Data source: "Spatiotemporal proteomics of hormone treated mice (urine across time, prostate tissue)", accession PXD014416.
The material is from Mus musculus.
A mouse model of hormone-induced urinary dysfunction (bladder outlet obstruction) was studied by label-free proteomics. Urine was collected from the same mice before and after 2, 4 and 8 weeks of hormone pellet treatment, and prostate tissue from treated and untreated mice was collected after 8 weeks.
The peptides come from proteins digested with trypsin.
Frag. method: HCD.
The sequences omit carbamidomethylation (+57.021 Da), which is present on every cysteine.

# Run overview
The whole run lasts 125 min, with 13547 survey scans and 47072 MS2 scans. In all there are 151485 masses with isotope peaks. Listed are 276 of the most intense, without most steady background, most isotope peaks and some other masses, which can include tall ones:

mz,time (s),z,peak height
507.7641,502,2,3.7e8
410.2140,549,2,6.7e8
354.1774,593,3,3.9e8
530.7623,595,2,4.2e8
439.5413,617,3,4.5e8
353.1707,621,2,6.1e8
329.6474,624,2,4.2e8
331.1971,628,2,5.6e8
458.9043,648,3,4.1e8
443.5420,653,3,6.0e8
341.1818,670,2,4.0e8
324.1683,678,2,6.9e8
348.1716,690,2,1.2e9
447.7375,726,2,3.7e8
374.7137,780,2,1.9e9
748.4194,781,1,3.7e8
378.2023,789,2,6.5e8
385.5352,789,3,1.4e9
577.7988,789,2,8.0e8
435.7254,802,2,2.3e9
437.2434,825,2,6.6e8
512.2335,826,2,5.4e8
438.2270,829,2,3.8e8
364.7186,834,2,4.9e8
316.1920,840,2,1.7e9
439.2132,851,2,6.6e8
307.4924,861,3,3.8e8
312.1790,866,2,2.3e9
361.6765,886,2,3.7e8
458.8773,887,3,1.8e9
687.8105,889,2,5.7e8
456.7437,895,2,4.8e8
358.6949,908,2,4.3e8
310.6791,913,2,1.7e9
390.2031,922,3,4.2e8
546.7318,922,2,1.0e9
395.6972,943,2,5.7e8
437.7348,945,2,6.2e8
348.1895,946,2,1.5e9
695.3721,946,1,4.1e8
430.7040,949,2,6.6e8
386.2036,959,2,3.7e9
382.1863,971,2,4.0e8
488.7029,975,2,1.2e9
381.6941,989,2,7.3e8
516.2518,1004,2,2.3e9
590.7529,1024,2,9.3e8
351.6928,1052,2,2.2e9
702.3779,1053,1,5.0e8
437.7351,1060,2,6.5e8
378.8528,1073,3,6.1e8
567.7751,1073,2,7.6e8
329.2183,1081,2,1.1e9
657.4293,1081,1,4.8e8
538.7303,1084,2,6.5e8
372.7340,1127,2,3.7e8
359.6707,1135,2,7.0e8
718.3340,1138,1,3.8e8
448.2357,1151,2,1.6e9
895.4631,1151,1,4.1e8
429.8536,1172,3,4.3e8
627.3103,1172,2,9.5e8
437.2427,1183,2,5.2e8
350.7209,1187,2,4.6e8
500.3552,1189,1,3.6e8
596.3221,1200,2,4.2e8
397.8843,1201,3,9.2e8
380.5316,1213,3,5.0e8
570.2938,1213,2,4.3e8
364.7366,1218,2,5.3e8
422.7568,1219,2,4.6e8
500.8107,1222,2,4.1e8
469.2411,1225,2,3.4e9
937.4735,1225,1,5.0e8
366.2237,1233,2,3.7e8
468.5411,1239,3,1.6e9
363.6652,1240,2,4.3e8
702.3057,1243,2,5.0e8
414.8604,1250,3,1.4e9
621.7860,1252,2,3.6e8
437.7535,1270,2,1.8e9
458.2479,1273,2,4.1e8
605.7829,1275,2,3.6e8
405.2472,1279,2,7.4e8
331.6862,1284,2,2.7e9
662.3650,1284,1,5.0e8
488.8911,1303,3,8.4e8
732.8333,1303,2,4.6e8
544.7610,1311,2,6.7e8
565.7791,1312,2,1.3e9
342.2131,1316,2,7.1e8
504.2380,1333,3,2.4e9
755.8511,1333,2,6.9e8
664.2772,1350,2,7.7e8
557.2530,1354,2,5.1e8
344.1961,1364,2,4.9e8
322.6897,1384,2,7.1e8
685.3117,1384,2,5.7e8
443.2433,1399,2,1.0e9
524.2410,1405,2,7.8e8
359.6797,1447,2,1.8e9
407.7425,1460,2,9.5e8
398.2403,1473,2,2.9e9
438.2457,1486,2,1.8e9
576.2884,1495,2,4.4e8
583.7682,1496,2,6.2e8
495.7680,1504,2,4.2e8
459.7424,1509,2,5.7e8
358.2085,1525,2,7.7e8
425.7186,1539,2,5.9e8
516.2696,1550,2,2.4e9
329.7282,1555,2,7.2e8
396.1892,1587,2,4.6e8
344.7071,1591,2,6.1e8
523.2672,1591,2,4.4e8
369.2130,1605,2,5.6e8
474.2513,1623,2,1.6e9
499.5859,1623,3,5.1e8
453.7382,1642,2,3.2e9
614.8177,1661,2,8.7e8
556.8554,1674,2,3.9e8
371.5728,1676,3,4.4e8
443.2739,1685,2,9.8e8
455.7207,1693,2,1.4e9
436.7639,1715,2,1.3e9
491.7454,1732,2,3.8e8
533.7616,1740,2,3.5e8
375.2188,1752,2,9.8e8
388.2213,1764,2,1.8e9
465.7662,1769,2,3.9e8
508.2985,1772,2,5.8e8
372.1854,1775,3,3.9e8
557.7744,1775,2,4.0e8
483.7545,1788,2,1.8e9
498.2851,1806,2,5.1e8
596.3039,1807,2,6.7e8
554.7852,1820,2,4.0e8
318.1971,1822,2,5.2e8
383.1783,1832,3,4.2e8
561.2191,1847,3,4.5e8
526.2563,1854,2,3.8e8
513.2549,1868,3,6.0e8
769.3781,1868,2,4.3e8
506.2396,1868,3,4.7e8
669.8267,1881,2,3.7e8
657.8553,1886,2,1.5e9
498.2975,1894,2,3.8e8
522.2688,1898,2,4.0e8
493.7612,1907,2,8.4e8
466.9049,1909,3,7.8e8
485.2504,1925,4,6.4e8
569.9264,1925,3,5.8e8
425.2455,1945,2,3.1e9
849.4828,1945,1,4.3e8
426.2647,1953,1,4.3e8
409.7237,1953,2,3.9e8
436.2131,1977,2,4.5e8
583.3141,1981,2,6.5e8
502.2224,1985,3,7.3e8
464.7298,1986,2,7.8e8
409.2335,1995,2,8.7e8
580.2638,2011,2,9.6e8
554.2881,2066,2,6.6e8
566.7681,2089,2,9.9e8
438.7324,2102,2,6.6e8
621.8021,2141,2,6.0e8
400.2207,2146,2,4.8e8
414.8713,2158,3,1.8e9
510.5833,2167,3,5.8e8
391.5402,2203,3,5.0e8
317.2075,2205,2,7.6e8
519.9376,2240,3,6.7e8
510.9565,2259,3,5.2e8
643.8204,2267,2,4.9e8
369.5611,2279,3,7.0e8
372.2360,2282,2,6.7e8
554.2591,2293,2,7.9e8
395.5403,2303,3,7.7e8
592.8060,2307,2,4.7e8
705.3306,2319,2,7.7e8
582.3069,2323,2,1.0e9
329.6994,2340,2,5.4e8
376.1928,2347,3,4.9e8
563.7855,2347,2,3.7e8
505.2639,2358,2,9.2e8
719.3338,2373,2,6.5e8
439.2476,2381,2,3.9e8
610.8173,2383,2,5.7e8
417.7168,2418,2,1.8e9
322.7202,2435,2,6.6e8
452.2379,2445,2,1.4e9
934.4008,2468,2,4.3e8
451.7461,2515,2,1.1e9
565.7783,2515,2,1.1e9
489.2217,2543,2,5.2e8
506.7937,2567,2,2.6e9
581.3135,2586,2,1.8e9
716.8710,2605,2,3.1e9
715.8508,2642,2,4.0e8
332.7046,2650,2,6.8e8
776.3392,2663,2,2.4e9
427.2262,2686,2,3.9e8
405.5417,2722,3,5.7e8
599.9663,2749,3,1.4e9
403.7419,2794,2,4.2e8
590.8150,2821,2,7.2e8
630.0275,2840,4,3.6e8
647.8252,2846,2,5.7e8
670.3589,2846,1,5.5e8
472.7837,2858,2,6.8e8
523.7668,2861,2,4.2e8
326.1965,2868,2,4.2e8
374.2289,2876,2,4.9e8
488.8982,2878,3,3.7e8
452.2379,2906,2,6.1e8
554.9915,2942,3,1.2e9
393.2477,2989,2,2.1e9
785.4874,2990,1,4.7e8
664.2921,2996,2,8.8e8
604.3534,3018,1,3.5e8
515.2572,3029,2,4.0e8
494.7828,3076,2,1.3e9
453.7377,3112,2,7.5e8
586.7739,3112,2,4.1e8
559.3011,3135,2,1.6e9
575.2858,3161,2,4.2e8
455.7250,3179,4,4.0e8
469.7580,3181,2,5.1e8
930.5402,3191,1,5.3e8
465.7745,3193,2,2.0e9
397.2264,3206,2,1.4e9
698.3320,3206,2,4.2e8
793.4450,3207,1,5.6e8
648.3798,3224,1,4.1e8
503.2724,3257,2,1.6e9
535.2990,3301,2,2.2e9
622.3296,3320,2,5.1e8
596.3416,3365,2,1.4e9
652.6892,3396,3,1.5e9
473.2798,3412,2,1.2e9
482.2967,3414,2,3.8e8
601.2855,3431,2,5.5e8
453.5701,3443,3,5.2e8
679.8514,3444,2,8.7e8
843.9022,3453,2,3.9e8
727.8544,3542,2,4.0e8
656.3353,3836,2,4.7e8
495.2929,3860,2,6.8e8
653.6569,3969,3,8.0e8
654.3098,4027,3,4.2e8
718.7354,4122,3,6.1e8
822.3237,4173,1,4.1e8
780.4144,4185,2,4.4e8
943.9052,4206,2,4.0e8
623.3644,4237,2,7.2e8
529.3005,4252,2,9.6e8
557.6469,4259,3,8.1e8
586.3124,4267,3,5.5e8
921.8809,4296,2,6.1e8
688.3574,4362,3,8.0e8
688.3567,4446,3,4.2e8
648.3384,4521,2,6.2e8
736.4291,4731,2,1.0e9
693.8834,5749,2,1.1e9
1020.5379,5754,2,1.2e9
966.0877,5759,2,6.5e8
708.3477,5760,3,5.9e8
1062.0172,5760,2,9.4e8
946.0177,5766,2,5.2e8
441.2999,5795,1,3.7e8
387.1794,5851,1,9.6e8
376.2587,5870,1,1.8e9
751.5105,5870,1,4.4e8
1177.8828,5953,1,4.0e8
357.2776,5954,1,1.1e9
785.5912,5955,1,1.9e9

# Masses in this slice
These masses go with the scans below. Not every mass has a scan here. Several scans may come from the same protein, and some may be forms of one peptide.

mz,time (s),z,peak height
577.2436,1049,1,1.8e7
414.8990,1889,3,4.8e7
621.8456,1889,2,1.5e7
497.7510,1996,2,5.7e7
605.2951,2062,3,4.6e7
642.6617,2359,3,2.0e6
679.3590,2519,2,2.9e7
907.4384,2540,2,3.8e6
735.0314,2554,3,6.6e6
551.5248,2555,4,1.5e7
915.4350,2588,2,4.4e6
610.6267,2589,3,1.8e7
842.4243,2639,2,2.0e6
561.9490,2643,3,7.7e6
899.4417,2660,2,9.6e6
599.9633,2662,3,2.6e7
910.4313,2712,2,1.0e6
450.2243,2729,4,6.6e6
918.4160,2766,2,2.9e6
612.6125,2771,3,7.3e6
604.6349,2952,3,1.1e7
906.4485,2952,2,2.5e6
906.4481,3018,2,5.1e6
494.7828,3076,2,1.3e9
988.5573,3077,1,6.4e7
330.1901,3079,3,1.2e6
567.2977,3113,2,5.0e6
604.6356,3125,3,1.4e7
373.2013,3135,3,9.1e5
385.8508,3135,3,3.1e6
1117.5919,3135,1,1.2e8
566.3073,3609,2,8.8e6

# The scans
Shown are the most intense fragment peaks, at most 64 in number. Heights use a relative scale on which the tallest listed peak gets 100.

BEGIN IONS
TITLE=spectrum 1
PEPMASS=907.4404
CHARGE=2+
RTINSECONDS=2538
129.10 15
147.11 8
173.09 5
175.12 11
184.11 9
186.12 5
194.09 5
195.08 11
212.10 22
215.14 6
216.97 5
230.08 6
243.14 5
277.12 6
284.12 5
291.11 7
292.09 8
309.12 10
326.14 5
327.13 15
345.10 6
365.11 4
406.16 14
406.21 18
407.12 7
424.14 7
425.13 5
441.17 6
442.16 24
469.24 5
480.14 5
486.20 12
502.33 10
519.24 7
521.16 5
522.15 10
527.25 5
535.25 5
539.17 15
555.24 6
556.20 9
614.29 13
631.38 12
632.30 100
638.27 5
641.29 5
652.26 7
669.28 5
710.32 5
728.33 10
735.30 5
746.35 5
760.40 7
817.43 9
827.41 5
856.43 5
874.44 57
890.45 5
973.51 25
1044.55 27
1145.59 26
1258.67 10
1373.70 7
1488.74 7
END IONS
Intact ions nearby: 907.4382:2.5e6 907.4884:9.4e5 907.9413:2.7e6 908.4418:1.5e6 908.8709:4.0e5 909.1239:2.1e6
Assignments: 129.10 y1-H2O, 147.11 y1, 173.09 TA internal, 184.11 a2, 186.12 GK internal, 194.09 b2-H2O, 195.08 b2-NH3, 212.10 b2, 215.14 LT internal, 230.08 ND internal, 243.14 GGK internal, 284.12 PEG internal, 309.12 b3-NH3, 326.14 b3, 327.13 PND internal, 345.10 NDD internal, 406.21 y3, 424.14 b4-NH3, 441.17 b4, 442.16 PNDD internal, 486.20 PEGW(ox) internal, 535.25 y4, 539.17 b5-NH3, 555.24 PNDDL internal, 556.20 b5, 614.29 y5-H2O, 632.30 y5, 641.29 a6, 652.26 b6-NH3, 669.28 b6, 760.40 y6, 817.43 y7, 856.43 y8-H2O, 874.44 y8, 973.51 y9, 1044.55 y10, 1145.59 y11, 1258.67 y12, 1373.70 y13, 1488.74 y14
Peptide matches:
  NPNDDLTAVGGKPEGW(ox)K (leaning)
Source protein: Mucin-2 (Fcgbpl1, E9PVG8), if the peptide is right

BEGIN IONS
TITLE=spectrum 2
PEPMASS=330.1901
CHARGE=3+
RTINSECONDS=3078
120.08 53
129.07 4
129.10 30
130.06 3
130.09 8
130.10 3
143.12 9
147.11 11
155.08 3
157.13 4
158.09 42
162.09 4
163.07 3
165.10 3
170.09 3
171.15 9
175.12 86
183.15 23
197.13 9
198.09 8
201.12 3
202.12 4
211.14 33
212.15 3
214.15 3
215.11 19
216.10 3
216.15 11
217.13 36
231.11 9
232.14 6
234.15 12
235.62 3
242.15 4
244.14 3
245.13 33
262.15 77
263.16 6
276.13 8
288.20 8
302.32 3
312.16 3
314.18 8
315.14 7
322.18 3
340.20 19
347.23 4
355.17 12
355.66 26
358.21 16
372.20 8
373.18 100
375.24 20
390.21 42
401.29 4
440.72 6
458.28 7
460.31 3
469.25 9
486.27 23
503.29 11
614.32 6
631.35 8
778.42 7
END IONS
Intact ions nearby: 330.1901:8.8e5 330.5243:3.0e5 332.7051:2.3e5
Assignments: 120.08 imm(F), 158.09 y1-NH3, 175.12 y1, 183.15 a2, 198.09 QS-H2O internal, 211.14 b2, 212.15 b2 M+1, 214.15 QL-CO internal, 216.10 QS internal, 242.15 QL internal, 244.14 y2-H2O, 245.13 y2-NH3, 262.15 y2, 276.13 FQ internal, 340.20 b3-H2O, 358.21 b3, 372.20 y3-H2O, 373.18 y3-NH3, 390.21 y3, 458.28 a4, 469.25 b4-NH3, 486.27 b4, 503.29 y4, 614.32 y5-NH3, 631.35 y5, 778.42 y6
Peptide matches:
  LPFQLQSR (confident)
Source protein: Mucin-2 (Fcgbpl1, E9PVG8)

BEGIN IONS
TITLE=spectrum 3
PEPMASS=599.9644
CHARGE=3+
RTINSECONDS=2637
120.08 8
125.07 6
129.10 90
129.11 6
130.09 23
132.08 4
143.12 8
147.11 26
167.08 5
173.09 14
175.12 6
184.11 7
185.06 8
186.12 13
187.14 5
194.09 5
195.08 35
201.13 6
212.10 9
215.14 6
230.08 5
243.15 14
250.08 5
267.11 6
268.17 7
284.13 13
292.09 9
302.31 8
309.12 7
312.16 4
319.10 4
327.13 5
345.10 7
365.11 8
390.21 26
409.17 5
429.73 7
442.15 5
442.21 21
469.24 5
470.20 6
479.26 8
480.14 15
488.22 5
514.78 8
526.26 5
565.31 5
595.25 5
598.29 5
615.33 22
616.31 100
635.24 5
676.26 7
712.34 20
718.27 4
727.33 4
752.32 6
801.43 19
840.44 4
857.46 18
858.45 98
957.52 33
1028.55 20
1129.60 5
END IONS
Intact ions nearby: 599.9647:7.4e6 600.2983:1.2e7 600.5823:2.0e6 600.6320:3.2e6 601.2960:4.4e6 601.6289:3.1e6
Assignments: 129.10 y1-H2O, 130.09 y1-NH3, 147.11 y1, 173.09 TA internal, 184.11 a2, 186.12 GK internal, 187.14 LT-CO internal, 194.09 b2-H2O, 195.08 b2-NH3, 212.10 b2, 215.14 LT internal, 230.08 ND internal, 243.15 GGK internal, 284.13 PEG internal, 309.12 b3-NH3, 327.13 PND internal, 345.10 NDD internal, 390.21 y3, 429.73 y8 2+, 470.20 PEGW internal, 479.26 y9 2+, 514.78 y10 2+, 565.31 y11 2+, 598.29 y5-H2O, 616.31 y5, 752.32 b7-H2O, 801.43 y7, 840.44 y8-H2O, 858.45 y8, 957.52 y9, 1028.55 y10, 1129.60 y11
Peptide matches:
  NPNDDLTAVGGKPEGWK (confident)
Source protein: Mucin-2 (Fcgbpl1, E9PVG8)

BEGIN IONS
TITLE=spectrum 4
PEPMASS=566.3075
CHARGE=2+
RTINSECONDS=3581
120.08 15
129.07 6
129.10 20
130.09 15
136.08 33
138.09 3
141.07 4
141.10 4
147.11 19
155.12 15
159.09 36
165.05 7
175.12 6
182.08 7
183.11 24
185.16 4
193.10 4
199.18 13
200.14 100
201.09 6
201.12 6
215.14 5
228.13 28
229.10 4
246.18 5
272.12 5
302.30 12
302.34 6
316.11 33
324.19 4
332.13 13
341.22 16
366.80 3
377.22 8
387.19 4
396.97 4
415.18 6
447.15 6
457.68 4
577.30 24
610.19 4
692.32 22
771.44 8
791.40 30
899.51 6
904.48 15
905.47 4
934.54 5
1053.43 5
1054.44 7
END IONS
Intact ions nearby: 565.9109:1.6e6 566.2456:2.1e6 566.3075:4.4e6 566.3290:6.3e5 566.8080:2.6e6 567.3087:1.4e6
Assignments: 129.10 y1-H2O, 130.09 y1-NH3, 147.11 y1, 200.14 a2, 201.09 GE(me) internal, 228.13 b2, 246.18 y2, 272.12 VDG internal, 316.11 DGE(me) internal, 324.19 b3-NH3, 332.13 GE(me)M internal, 341.22 b3, 377.22 y3, 415.18 VDGE(me) internal, 577.30 y5, 692.32 y6, 791.40 y7, 904.48 y8
Peptide matches:
  NLLVDGE(me)MVK (fairly confident)
Source protein: Mucin-2 (Fcgbpl1, E9PVG8)

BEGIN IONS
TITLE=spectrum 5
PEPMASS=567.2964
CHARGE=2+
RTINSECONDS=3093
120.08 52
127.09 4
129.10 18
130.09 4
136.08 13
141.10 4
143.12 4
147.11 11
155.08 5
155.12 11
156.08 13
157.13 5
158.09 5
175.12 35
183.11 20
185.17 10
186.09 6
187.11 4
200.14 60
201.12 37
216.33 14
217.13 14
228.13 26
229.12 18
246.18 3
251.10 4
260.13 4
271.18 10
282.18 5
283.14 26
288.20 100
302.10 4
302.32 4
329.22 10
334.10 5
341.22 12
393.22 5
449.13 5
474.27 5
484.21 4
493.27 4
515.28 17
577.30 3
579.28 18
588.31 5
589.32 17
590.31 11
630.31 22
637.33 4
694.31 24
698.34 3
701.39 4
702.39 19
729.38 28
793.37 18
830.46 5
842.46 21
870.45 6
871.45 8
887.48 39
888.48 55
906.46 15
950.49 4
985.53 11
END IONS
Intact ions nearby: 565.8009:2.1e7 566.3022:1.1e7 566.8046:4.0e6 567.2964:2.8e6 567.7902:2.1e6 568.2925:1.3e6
Compared with scan 4, the neutral mass is about 1.98 Da heavier. Shared peaks include that scan's b2, b3, y1 and y2. Moved by the same mass: scan 4's y5 to 579.28, y6 to 694.31, y7 to 793.37, y8 to 906.46.
Assignments: 129.10 y1-H2O, 130.09 y1-NH3, 147.11 y1, 200.14 a2, 228.13 b2, 246.18 y2, 302.10 DGE internal, 329.22 y3-CH4SO, 334.10 GEM(ox) internal, 341.22 b3, 393.22 y3, 449.13 DGEM(ox) internal, 515.28 y5-CH4SO, 579.28 y5, 630.31 y6-CH4SO, 694.31 y6, 729.38 y7-CH4SO, 793.37 y7, 842.46 y8-CH4SO, 906.46 y8
Peptide matches:
  NLLVDGEM(ox)VK (confident)
Source protein: Mucin-2 (Fcgbpl1, E9PVG8)

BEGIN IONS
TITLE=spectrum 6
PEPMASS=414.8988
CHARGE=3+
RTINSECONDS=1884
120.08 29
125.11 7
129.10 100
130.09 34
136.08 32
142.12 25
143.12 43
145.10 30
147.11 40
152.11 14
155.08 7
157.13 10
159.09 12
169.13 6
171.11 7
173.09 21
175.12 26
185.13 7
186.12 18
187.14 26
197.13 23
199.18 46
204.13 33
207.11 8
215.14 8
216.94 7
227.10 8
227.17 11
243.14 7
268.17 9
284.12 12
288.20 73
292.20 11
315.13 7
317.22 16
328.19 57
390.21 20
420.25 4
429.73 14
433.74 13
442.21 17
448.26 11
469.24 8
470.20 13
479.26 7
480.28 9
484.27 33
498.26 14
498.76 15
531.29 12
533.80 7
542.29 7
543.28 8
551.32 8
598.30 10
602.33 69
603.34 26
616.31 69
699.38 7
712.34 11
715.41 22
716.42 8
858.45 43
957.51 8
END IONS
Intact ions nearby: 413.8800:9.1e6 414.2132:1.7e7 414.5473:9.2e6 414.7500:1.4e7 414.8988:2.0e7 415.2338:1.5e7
Against scan 3, this peptide measures about 555.20 Da lighter. Recurring here: scan 3's y1, y3, y5, y8, y8 2+, y9 and y9 2+.
Assignments: 129.10 y1-H2O, 130.09 y1-NH3, 147.11 y1, 159.09 imm(W), 187.14 a2, 197.13 b2-H2O, 215.14 b2, 243.14 GGK internal, 268.17 b3-H2O, 284.12 PEG internal, 390.21 y3, 429.73 y8 2+, 470.20 PEGW internal, 479.26 y9 2+, 598.30 y5-H2O, 616.31 y5, 858.45 y8, 957.51 y9
Peptide matches:
  LTAVGGKPEGWK (confident)
Source protein: Mucin-2 (Fcgbpl1, E9PVG8)

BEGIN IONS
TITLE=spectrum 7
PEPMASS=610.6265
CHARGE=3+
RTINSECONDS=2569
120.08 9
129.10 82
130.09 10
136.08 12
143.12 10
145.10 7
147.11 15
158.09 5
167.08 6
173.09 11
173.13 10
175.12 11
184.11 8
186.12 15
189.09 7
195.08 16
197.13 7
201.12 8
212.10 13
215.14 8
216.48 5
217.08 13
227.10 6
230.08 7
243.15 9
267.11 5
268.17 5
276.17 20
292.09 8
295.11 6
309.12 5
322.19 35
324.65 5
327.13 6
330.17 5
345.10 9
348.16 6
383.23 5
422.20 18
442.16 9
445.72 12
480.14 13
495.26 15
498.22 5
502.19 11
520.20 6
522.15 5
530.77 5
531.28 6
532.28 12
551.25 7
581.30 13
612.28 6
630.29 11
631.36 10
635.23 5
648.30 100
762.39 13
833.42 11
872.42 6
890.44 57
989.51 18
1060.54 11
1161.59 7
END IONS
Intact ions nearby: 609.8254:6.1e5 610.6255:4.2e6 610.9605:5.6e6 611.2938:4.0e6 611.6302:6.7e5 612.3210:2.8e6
Against scan 3, the neutral mass is about 31.99 Da heavier. Shared peaks include that scan's b2 and y1. Shifted by that mass, divided by the ion's charge: that scan's y3 to 422.20, y5 to 648.30, y7 to 833.42, y8 to 890.44, y8 2+ to 445.72.
Assignments: 129.10 y1-H2O, 130.09 y1-NH3, 145.10 TA-CO internal, 147.11 y1, 173.09 TA internal, 184.11 a2, 186.12 GK internal, 195.08 b2-NH3, 197.13 LT-H2O internal, 212.10 b2, 215.14 LT internal, 227.10 PE internal, 230.08 ND internal, 243.15 GGK internal, 309.12 b3-NH3, 324.65 y5 2+, 327.13 PND internal, 330.17 DLT internal, 345.10 NDD internal, 348.16 y2-NH3, 422.20 y3, 442.16 PNDD internal, 445.72 y8 2+, 495.26 y9 2+, 502.19 PEGW(diox) internal, 530.77 y10 2+, 531.28 y10 2+ M+1, 551.25 y4, 581.30 y11 2+, 630.29 y5-H2O, 648.30 y5, 833.42 y7, 872.42 y8-H2O, 890.44 y8, 989.51 y9, 1060.54 y10, 1161.59 y11
Peptide matches:
  NPNDDLTAVGGKPEGW(diox)K (fairly confident)
Source protein: Mucin-2 (Fcgbpl1, E9PVG8)

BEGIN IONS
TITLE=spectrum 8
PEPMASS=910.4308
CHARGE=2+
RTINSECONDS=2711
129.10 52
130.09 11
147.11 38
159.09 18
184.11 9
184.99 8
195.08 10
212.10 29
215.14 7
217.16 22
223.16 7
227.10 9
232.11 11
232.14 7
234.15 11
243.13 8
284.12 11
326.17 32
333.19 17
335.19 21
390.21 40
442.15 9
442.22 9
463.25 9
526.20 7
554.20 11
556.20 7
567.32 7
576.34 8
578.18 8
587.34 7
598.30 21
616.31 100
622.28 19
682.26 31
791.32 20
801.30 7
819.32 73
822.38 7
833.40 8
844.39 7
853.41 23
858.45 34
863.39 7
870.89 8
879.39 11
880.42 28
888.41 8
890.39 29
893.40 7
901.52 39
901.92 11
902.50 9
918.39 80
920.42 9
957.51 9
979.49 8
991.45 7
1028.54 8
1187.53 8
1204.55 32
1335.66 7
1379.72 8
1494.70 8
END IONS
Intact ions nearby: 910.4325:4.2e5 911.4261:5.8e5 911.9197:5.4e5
Relative to scan 3, this peptide measures about 21.98 Da heavier. The peaks in common include scan 3's b2, y1, y3, y5, y8, y9 and y10.
Assignments: 129.10 y1-H2O, 130.09 y1-NH3, 147.11 y1, 159.09 imm(W), 184.11 a2, 195.08 b2-NH3, 212.10 b2, 284.12 PEG internal, 333.19 y2, 390.21 y3, 578.18 b5, 598.30 y5-H2O, 616.31 y5, 853.41 y16 2+, 858.45 y8, 901.92 parent-NH3 2+, 957.51 y9, 1028.54 y10, 1187.53 b12-NH3, 1204.55 b12, 1494.70 y14
Peptide matches:
  NPNDDLTAVGGKPEGWK with a sodium ion in place of a proton (+21.982 Da) (unlocalised) (fairly confident)
Source protein: Mucin-2 (Fcgbpl1, E9PVG8)

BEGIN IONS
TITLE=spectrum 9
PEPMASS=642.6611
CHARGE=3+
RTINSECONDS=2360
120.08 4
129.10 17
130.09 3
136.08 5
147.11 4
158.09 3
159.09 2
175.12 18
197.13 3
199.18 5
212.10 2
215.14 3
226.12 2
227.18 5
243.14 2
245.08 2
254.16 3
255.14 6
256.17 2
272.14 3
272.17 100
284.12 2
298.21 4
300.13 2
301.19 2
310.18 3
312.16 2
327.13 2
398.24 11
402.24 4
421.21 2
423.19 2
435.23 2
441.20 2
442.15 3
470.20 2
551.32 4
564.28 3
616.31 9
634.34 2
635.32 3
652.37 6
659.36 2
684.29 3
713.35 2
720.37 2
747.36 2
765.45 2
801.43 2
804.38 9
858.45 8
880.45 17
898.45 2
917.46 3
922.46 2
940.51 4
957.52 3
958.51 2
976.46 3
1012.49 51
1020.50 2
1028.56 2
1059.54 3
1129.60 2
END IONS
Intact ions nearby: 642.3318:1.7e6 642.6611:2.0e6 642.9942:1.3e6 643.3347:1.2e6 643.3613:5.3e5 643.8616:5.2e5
Relative to scan 3, the neutral mass is about 128.09 Da heavier. Recurring here: that scan's y1, y5, y7, y8, y9, y10 and y11.
Assignments: 129.10 y1-H2O, 130.09 y1-NH3, 147.11 y1, 159.09 imm(W), 226.12 b2-NH3, 243.14 b2, 421.21 y8-NH3 2+, 441.20 b8-NH3 2+, 616.31 y5, 684.29 b6, 801.43 y7, 858.45 y8, 957.52 y9, 1028.56 y10, 1129.60 y11
Peptide matches:
  KNPNDDLTAVGGKPEGWK (fairly confident)
Source protein: Mucin-2 (Fcgbpl1, E9PVG8)

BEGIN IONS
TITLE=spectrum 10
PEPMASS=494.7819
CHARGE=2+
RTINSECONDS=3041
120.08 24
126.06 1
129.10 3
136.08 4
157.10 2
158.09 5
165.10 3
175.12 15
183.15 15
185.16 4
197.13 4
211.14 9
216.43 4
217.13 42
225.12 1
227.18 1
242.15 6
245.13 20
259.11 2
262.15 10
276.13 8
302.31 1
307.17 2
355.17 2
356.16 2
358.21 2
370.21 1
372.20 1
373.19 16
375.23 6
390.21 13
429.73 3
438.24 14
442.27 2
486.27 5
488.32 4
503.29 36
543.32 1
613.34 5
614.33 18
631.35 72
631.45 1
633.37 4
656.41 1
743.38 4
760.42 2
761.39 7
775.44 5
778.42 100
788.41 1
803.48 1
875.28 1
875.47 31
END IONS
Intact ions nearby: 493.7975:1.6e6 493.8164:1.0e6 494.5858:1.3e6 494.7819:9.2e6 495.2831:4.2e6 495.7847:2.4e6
The same neutral mass as scan 2, at another charge. The peaks in common include scan 2's b3, b4, y1, y2, y3, y4, y5 and y6.
Assignments: 120.08 imm(F), 158.09 y1-NH3, 175.12 y1, 183.15 a2, 211.14 b2, 242.15 QL internal, 245.13 y2-NH3, 262.15 y2, 276.13 FQ internal, 307.17 y5-H2O 2+, 358.21 b3, 370.21 QLQ internal, 372.20 y3-H2O, 373.19 y3-NH3, 390.21 y3, 429.73 y7-NH3 2+, 438.24 y7 2+, 486.27 b4, 503.29 y4, 613.34 y5-H2O, 614.33 y5-NH3, 631.35 y5, 761.39 y6-NH3, 778.42 y6, 875.47 y7
Peptide matches:
  LPFQLQSR (confident)
Source protein: Mucin-2 (Fcgbpl1, E9PVG8)

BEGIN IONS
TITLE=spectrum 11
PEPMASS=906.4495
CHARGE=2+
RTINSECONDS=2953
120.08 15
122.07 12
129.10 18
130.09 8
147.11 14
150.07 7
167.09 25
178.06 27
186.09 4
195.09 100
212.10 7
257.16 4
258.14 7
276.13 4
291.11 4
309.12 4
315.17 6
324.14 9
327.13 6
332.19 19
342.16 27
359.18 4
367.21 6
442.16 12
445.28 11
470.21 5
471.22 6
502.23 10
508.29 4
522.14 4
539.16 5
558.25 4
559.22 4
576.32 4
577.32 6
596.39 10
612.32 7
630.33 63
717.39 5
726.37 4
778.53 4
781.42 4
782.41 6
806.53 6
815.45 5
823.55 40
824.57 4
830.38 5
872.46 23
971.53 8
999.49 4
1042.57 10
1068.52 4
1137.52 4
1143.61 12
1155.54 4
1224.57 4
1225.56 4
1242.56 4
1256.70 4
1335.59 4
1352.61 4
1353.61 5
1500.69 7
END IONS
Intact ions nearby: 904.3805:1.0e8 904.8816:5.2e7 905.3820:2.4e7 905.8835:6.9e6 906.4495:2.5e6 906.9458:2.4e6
Against scan 3, this peptide measures about 14.01 Da heavier. Recurring here: scan 3's b2 and y1. Moved by the same mass: that scan's y5 to 630.33, y7 to 815.45, y8 to 872.46, y9 to 971.53, y10 to 1042.57.
Assignments: 129.10 y1-H2O, 130.09 y1-NH3, 147.11 y1, 212.10 b2, 309.12 b3-NH3, 327.13 PND internal, 442.16 PNDD internal, 539.16 b5-NH3, 612.32 y5-H2O, 630.33 y5, 815.45 y7, 872.46 y8, 971.53 y9, 1042.57 y10, 1143.61 y11, 1256.70 y12
Peptide matches:
  NPNDDLTAVGGKPE(me)GWK (fairly confident)
Source protein: Mucin-2 (Fcgbpl1, E9PVG8)

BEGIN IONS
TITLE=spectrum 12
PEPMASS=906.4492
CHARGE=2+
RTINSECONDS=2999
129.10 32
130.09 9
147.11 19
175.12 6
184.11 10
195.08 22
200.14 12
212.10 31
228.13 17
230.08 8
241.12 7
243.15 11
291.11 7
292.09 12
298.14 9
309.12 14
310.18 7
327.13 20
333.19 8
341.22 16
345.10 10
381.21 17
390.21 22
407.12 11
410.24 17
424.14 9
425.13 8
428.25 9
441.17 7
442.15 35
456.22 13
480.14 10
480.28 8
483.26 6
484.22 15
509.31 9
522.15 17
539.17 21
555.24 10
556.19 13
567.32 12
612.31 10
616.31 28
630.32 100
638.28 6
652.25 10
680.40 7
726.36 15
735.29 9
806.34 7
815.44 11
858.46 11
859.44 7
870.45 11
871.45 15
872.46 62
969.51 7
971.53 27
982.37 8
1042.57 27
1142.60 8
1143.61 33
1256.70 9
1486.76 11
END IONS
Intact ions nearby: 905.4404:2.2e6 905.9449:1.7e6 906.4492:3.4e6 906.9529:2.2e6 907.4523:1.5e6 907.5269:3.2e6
Same precursor as scan 11. Recurring here: scan 11's y1, y5, y7, y8, y9, y10, y11 and y12.
Assignments: 129.10 y1-H2O, 130.09 y1-NH3, 147.11 y1, 184.11 a2, 195.08 b2-NH3, 212.10 b2, 228.13 AVG internal, 230.08 ND internal, 241.12 PE(me) internal, 243.15 GGK internal, 298.14 PE(me)G internal, 309.12 b3-NH3, 327.13 PND internal, 333.19 y2, 345.10 NDD internal, 390.21 y3, 424.14 b4-NH3, 441.17 b4, 442.15 PNDD internal, 484.22 PE(me)GW internal, 539.17 b5-NH3, 555.24 PNDDL internal, 556.19 b5, 612.31 y5-H2O, 630.32 y5, 652.25 b6-NH3, 815.44 y7, 872.46 y8, 971.53 y9, 1042.57 y10, 1143.61 y11, 1256.70 y12, 1486.76 y14
Peptide matches:
  NPNDDLTAVGGKPE(me)GWK (fairly confident)
Source protein: Mucin-2 (Fcgbpl1, E9PVG8)

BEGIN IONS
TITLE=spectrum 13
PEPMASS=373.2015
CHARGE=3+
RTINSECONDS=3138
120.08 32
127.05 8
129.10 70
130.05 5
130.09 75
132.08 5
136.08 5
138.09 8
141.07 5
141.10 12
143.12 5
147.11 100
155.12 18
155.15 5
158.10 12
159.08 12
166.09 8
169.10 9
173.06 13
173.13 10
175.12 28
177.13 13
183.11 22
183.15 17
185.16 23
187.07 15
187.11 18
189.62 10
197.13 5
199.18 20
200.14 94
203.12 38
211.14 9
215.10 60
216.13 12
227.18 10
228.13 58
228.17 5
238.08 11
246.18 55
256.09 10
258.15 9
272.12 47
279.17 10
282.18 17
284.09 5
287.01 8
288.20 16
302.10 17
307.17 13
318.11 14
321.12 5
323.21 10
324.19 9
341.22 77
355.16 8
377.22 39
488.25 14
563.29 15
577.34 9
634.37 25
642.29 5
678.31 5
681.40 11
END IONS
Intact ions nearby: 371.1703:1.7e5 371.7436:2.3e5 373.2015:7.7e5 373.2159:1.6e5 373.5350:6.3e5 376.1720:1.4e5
Compared with scan 4, the neutral mass is about 14.02 Da lighter. Shared peaks include that scan's b2, b3, y1, y2 and y3. Shifted by that mass: scan 4's y5 to 563.29, y6 to 678.31.
Assignments: 129.10 y1-H2O, 130.09 y1-NH3, 147.11 y1, 159.08 GE-CO internal, 173.06 DG internal, 187.07 GE internal, 187.11 VD-CO internal, 199.18 LL-CO internal, 200.14 a2, 215.10 VD internal, 227.18 LL internal, 228.13 b2, 228.17 y2-H2O, 246.18 y2, 272.12 VDG internal, 284.09 DGE-H2O internal, 302.10 DGE internal, 318.11 GEM internal, 323.21 b3-H2O, 324.19 b3-NH3, 341.22 b3, 377.22 y3, 488.25 y4-H2O, 563.29 y5, 678.31 y6
Peptide matches:
  NLLVDGEMVK (confident)
Source protein: Mucin-2 (Fcgbpl1, E9PVG8)

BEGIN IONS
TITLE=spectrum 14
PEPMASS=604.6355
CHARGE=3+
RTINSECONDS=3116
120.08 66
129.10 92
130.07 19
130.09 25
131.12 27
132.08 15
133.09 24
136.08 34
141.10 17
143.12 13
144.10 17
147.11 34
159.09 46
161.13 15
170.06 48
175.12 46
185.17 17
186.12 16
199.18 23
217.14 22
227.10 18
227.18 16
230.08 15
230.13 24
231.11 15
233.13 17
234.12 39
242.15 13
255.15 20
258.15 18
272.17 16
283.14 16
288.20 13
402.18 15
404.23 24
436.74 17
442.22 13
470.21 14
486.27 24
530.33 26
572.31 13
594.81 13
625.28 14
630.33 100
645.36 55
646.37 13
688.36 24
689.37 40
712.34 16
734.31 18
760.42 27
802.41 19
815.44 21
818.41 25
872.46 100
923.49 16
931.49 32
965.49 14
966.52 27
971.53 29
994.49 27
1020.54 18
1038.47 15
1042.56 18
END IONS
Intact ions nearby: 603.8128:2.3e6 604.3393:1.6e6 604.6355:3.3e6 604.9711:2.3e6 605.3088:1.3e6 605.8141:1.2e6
Assignments: no ion series assigned
Peptide matches: unidentified

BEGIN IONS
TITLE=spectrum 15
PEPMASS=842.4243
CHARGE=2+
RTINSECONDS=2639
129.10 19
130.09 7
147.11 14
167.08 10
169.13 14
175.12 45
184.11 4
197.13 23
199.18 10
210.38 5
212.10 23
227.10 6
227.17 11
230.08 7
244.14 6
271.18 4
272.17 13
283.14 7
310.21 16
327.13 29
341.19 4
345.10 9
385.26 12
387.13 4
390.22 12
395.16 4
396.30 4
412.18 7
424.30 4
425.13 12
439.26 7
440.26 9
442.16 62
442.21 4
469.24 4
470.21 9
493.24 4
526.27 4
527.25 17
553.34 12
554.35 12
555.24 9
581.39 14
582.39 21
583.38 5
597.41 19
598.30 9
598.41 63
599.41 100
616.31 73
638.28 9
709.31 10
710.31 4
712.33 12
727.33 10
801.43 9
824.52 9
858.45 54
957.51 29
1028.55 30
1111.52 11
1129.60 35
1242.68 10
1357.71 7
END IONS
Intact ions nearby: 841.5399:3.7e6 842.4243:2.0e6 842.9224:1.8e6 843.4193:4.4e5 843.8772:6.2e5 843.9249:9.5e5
Compared with scan 3, the neutral mass is about 114.04 Da lighter. The peaks in common include that scan's y1, y3, y5, y7, y8, y9, y10 and y11.
Assignments: 129.10 y1-H2O, 130.09 y1-NH3, 147.11 y1, 184.11 a2, 212.10 b2, 227.10 PE internal, 230.08 ND internal, 327.13 b3, 345.10 NDD internal, 390.22 y3, 425.13 b4-NH3, 442.16 b4, 470.21 PEGW internal, 527.25 a5, 555.24 b5, 598.30 y5-H2O, 616.31 y5, 638.28 b6-H2O, 709.31 b7-H2O, 710.31 b7-NH3, 727.33 b7, 801.43 y7, 858.45 y8, 957.51 y9, 1028.55 y10, 1129.60 y11, 1242.68 y12, 1357.71 y13
Peptide matches:
  PNDDLTAVGGKPEGWK (confident)
Source protein: Mucin-2 (Fcgbpl1, E9PVG8)

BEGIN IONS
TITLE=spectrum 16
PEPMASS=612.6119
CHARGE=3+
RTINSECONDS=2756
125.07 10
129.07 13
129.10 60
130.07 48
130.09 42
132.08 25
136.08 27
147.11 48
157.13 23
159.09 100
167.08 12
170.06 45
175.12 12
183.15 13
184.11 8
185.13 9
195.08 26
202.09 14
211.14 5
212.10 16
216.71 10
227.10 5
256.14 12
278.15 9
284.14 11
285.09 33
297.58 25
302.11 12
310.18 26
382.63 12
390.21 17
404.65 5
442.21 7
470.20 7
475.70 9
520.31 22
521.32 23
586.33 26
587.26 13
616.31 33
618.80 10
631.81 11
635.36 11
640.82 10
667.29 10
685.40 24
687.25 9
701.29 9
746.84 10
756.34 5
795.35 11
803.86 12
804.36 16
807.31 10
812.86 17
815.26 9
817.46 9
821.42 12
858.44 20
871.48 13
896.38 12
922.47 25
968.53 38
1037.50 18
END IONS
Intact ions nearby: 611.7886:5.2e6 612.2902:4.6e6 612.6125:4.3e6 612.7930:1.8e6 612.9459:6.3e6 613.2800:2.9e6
Assignments: 129.10 y1-H2O, 130.09 y1-NH3, 147.11 y1, 159.09 imm(W), 184.11 a2, 195.08 b2-NH3, 212.10 b2, 390.21 y3, 616.31 y5, 746.84 y14-H2O 2+, 803.86 y15-H2O 2+, 804.36 y15-NH3 2+, 812.86 y15 2+, 858.44 y8
Peptide matches:
  NPNDDLTAVGGKPEGWK plus a calcium ion in place of two protons (+37.947 Da), site not determined (tentative)
Source protein: Mucin-2 (Fcgbpl1, E9PVG8), if the peptide is right

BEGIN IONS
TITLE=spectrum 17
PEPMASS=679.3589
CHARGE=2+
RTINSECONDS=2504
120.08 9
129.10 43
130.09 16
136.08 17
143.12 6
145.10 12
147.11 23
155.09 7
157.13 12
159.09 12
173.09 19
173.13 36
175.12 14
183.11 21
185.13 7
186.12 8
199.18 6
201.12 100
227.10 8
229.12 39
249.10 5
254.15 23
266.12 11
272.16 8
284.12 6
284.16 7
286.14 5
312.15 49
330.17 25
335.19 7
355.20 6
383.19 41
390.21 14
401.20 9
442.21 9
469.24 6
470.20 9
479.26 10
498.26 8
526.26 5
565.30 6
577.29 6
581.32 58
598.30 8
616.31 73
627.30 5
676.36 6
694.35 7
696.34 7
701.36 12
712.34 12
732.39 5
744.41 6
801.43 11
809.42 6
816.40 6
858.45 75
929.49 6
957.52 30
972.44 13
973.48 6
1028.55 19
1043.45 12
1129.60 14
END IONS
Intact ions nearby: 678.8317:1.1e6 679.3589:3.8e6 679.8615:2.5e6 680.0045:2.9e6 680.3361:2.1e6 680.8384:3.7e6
Compared with scan 6, the neutral mass is about 115.03 Da heavier. Shared peaks include that scan's y1, y3, y5, y8, y9 and y9 2+. Moved by the same mass: that scan's b2 to 330.17 (b3 here).
Assignments: 129.10 y1-H2O, 130.09 y1-NH3, 145.10 TA-CO internal, 147.11 y1, 159.09 imm(W), 173.09 TA internal, 186.12 GK internal, 201.12 a2, 227.10 PE internal, 229.12 b2, 254.15 TAV-H2O internal, 272.16 TAV internal, 284.12 PEG internal, 312.15 b3-H2O, 330.17 b3, 355.20 KPE internal, 383.19 b4-H2O, 390.21 y3, 401.20 b4, 479.26 y9 2+, 565.30 y11 2+, 598.30 y5-H2O, 616.31 y5, 744.41 y6, 801.43 y7, 858.45 y8, 957.52 y9, 1028.55 y10, 1129.60 y11
Peptide matches:
  DLTAVGGKPEGWK (confident)
Source protein: Mucin-2 (Fcgbpl1, E9PVG8)

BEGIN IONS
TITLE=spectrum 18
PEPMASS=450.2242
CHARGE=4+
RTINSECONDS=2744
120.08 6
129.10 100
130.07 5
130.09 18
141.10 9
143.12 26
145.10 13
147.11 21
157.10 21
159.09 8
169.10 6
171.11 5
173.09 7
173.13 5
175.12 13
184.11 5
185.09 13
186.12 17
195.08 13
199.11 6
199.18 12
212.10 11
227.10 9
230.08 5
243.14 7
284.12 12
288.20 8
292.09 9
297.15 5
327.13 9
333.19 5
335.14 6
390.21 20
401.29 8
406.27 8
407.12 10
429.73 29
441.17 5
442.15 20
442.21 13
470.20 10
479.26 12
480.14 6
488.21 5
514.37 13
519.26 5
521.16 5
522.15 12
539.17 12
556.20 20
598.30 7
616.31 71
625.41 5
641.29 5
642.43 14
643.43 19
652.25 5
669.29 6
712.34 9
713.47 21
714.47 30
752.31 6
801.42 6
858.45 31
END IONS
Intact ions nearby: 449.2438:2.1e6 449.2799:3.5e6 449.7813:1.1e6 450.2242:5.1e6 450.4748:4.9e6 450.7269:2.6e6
Same neutral mass as scan 3, at another charge, but 2 min later. Shared peaks include scan 3's b2, y1, y3, y5, y7, y8, y8 2+ and y9 2+.
Assignments: 129.10 y1-H2O, 130.09 y1-NH3, 147.11 y1, 159.09 imm(W), 184.11 a2, 195.08 b2-NH3, 212.10 b2, 243.14 GGK internal, 284.12 PEG internal, 327.13 PND internal, 333.19 y2, 390.21 y3, 429.73 y8 2+, 441.17 b4, 442.15 PNDD internal, 479.26 y9 2+, 519.26 y4, 539.17 b5-NH3, 556.20 b5, 598.30 y5-H2O, 616.31 y5, 641.29 a6, 652.25 b6-NH3, 669.29 b6, 752.31 b7-H2O, 801.42 y7, 858.45 y8
Peptide matches:
  NPNDDLTAVGGKPEGWK (confident)
Source protein: Mucin-2 (Fcgbpl1, E9PVG8)
Likely co-fragmented peptide: SPAQILLR, charge 2, m/z 449.28; its peaks: 175.12 y1, 185.09 b2, 288.20 y2, 401.29 y3, 514.37 y4, 642.43 y5, 713.47 y6

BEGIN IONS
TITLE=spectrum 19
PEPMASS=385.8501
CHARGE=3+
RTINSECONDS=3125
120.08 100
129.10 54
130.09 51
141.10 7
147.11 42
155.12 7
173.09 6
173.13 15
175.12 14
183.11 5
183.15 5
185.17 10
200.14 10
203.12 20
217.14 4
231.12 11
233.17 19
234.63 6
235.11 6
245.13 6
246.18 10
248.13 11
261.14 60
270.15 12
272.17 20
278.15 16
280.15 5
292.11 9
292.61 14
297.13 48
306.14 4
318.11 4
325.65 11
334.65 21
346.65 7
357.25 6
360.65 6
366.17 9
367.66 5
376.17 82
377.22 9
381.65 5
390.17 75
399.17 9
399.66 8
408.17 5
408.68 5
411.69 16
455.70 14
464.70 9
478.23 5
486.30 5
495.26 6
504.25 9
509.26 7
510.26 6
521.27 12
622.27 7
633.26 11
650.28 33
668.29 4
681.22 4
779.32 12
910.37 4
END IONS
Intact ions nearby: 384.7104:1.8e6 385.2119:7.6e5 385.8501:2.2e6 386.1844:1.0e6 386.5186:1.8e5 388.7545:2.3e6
Compared with scan 13, the neutral mass is about 37.95 Da heavier. Shared peaks include that scan's y1, y2 and y3.
Assignments: 129.10 y1-H2O, 130.09 y1-NH3, 147.11 y1, 200.14 a2, 246.18 y2, 318.11 GEM internal, 377.22 y3, 399.17 y7-H2O 2+, 408.17 y7 2+, 455.70 y8-H2O 2+, 633.26 b6-NH3, 650.28 b6, 779.32 b7, 910.37 b8
Peptide matches:
  NLLVDGEMVK, carrying a calcium ion in place of two protons (+37.947 Da) at an undetermined site (fairly confident)
Source protein: Mucin-2 (Fcgbpl1, E9PVG8)

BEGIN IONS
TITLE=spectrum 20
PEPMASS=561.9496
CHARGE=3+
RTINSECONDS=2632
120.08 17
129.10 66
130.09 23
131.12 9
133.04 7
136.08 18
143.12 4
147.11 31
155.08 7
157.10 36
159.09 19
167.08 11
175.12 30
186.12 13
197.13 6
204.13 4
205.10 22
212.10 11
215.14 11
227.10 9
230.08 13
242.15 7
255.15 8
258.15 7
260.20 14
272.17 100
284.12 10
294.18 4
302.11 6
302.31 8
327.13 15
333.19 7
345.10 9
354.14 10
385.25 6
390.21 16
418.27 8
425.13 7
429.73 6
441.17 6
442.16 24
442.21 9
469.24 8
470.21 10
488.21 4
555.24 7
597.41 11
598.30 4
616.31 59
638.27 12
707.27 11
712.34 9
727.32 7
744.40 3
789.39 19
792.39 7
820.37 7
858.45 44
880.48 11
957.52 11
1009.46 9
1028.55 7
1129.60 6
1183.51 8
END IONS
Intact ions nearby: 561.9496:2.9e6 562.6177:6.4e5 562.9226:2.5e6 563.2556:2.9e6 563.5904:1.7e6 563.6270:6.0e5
Same neutral mass as scan 15, in a different charge state and at about the same time. Recurring here: scan 15's b7, y1, y3, y5, y8, y9, y10 and y11.
Assignments: 129.10 y1-H2O, 130.09 y1-NH3, 147.11 y1, 159.09 imm(W), 212.10 b2, 284.12 PEG internal, 327.13 b3, 333.19 y2, 345.10 NDD internal, 390.21 y3, 425.13 b4-NH3, 429.73 y8 2+, 442.16 b4, 555.24 b5, 598.30 y5-H2O, 616.31 y5, 638.27 b6-H2O, 727.32 b7, 744.40 y6, 858.45 y8, 957.52 y9, 1028.55 y10, 1129.60 y11
Peptide matches:
  PNDDLTAVGGKPEGWK (confident)
Source protein: Mucin-2 (Fcgbpl1, E9PVG8)

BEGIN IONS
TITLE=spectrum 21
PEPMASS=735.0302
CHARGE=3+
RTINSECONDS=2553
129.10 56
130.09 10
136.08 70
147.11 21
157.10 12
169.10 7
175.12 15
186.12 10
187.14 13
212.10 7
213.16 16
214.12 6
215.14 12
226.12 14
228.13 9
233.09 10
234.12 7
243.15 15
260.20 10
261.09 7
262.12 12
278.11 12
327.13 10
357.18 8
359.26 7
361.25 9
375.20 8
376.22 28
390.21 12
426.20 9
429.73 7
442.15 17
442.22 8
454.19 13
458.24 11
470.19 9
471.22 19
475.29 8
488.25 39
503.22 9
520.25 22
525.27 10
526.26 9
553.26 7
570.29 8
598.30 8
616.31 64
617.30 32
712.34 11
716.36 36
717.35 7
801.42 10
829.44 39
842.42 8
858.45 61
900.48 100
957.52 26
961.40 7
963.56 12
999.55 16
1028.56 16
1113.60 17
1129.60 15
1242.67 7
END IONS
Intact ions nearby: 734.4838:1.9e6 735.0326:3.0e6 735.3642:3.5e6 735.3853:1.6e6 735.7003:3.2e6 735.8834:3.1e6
Compared with scan 9, this peptide measures about 277.11 Da heavier. Shared peaks include that scan's y1, y5, y7, y8, y9, y10 and y11. Moved by the same mass: scan 9's b2 to 520.25 (b4 here), b6 to 961.40 (b8 here).
Assignments: 129.10 y1-H2O, 130.09 y1-NH3, 136.08 imm(Y), 147.11 y1, 214.12 VGG internal, 228.13 AVG internal, 243.15 GGK internal, 261.09 b2-NH3, 278.11 b2, 327.13 PND internal, 390.21 y3, 429.73 y8 2+, 503.22 b4-NH3, 520.25 b4, 598.30 y5-H2O, 616.31 y5, 617.30 b5, 801.42 y7, 842.42 y16 2+, 858.45 y8, 957.52 y9, 961.40 b8, 1028.56 y10, 1129.60 y11
Peptide matches:
  YNKNPNDDLTAVGGKPEGWK (confident)
Source protein: Mucin-2 (Fcgbpl1, E9PVG8)

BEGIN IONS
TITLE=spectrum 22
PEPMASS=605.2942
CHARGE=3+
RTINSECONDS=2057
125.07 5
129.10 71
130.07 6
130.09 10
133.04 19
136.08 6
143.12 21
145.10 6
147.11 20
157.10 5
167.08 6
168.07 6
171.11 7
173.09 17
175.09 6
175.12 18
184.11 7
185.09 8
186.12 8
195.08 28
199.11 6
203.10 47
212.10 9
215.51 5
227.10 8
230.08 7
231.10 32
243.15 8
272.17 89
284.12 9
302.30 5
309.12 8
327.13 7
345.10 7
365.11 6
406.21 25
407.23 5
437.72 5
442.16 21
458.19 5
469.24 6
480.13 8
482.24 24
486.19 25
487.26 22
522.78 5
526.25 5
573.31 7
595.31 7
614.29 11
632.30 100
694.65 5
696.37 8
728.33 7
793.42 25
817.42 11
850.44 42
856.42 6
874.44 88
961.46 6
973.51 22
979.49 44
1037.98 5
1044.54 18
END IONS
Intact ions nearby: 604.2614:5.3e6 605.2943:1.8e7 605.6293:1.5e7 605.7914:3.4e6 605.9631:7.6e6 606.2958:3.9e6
Relative to scan 3, the neutral mass is about 15.99 Da heavier. Recurring here: that scan's b2 and y1. Shifted by that mass, divided by the ion's charge: that scan's y3 to 406.21, y5 to 632.30, y7 to 817.42, y8 to 874.44, y8 2+ to 437.72.
Assignments: 129.10 y1-H2O, 130.09 y1-NH3, 147.11 y1, 184.11 a2, 195.08 b2-NH3, 212.10 b2, 243.15 GGK internal, 284.12 PEG internal, 309.12 b3-NH3, 327.13 PND internal, 345.10 NDD internal, 406.21 y3, 437.72 y8 2+, 442.16 PNDD internal, 486.19 PEGW(ox) internal, 487.26 y9 2+, 522.78 y10 2+, 573.31 y11 2+, 614.29 y5-H2O, 632.30 y5, 817.42 y7, 856.42 y8-H2O, 874.44 y8, 973.51 y9, 1044.54 y10
Peptide matches:
  NPNDDLTAVGGKPEGW(ox)K (leaning)
Source protein: Mucin-2 (Fcgbpl1, E9PVG8), if the peptide is right

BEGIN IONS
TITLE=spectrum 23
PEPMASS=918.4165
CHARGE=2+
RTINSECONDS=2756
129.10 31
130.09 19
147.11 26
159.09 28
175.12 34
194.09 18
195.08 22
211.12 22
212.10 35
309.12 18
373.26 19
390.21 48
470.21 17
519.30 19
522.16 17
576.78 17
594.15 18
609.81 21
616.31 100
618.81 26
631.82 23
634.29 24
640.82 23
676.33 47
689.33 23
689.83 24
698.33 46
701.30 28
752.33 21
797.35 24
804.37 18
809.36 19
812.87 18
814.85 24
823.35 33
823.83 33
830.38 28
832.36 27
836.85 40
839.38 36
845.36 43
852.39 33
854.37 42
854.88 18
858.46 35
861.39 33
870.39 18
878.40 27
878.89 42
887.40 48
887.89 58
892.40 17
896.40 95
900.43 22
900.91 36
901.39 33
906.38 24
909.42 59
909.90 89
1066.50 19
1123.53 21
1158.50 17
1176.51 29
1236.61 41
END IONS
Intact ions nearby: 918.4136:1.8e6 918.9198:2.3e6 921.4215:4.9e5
Assignments: no ion series assigned
Peptide matches: no confident match

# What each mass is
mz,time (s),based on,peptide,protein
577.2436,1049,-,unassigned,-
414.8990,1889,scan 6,LTAVGGKPEGWK,Fcgbpl1
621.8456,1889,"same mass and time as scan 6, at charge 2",LTAVGGKPEGWK,Fcgbpl1
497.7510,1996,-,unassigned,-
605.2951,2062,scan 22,NPNDDLTAVGGKPEGW(ox)K (uncertain),"Fcgbpl1, if the peptide is right"
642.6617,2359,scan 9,KNPNDDLTAVGGKPEGWK,Fcgbpl1
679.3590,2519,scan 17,DLTAVGGKPEGWK,Fcgbpl1
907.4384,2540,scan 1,NPNDDLTAVGGKPEGW(ox)K (uncertain),"Fcgbpl1, if the peptide is right"
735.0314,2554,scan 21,YNKNPNDDLTAVGGKPEGWK,Fcgbpl1
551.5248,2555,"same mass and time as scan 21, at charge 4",YNKNPNDDLTAVGGKPEGWK,Fcgbpl1
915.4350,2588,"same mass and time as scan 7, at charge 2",NPNDDLTAVGGKPEGW(diox)K,Fcgbpl1
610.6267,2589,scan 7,NPNDDLTAVGGKPEGW(diox)K,Fcgbpl1
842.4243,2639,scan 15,PNDDLTAVGGKPEGWK,Fcgbpl1
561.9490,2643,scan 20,PNDDLTAVGGKPEGWK,Fcgbpl1
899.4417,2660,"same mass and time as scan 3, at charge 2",NPNDDLTAVGGKPEGWK,Fcgbpl1
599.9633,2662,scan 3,NPNDDLTAVGGKPEGWK,Fcgbpl1
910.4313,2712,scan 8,NPNDDLTAVGGKPEGWK with a sodium ion in place of a proton (+21.982 Da); the site is not settled,Fcgbpl1
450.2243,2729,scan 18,NPNDDLTAVGGKPEGWK,Fcgbpl1
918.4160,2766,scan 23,unassigned,-
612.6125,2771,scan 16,NPNDDLTAVGGKPEGWK + a calcium ion in place of two protons (+37.947 Da) (site open) (only a guess),"Fcgbpl1, if the peptide is right"
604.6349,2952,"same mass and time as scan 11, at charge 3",NPNDDLTAVGGKPE(me)GWK,Fcgbpl1
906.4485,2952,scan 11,NPNDDLTAVGGKPE(me)GWK,Fcgbpl1
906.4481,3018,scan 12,NPNDDLTAVGGKPE(me)GWK,Fcgbpl1
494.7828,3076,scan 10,LPFQLQSR,Fcgbpl1
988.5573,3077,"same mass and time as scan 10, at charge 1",LPFQLQSR,Fcgbpl1
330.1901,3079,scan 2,LPFQLQSR,Fcgbpl1
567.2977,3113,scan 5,NLLVDGEM(ox)VK,Fcgbpl1
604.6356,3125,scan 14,unassigned,-
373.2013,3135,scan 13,NLLVDGEMVK,Fcgbpl1
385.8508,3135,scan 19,"NLLVDGEMVK, carrying a calcium ion in place of two protons (+37.947 Da) at an undetermined site",Fcgbpl1
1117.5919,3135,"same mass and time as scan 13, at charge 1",NLLVDGEMVK,Fcgbpl1
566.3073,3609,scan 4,NLLVDGE(me)MVK,Fcgbpl1

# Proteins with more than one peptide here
- Scans 2, 3, 4, 5, 6, 7, 8, 9, 10, 11, 12, 13, 15, 17, 18, 19, 20 and 21: 8 peptides of Mucin-2 (Fcgbpl1, E9PVG8). These scans cover residues 1729-1746 and 1793-1812 of its 2581 residues. Scans 1, 16 and 22 may belong here too.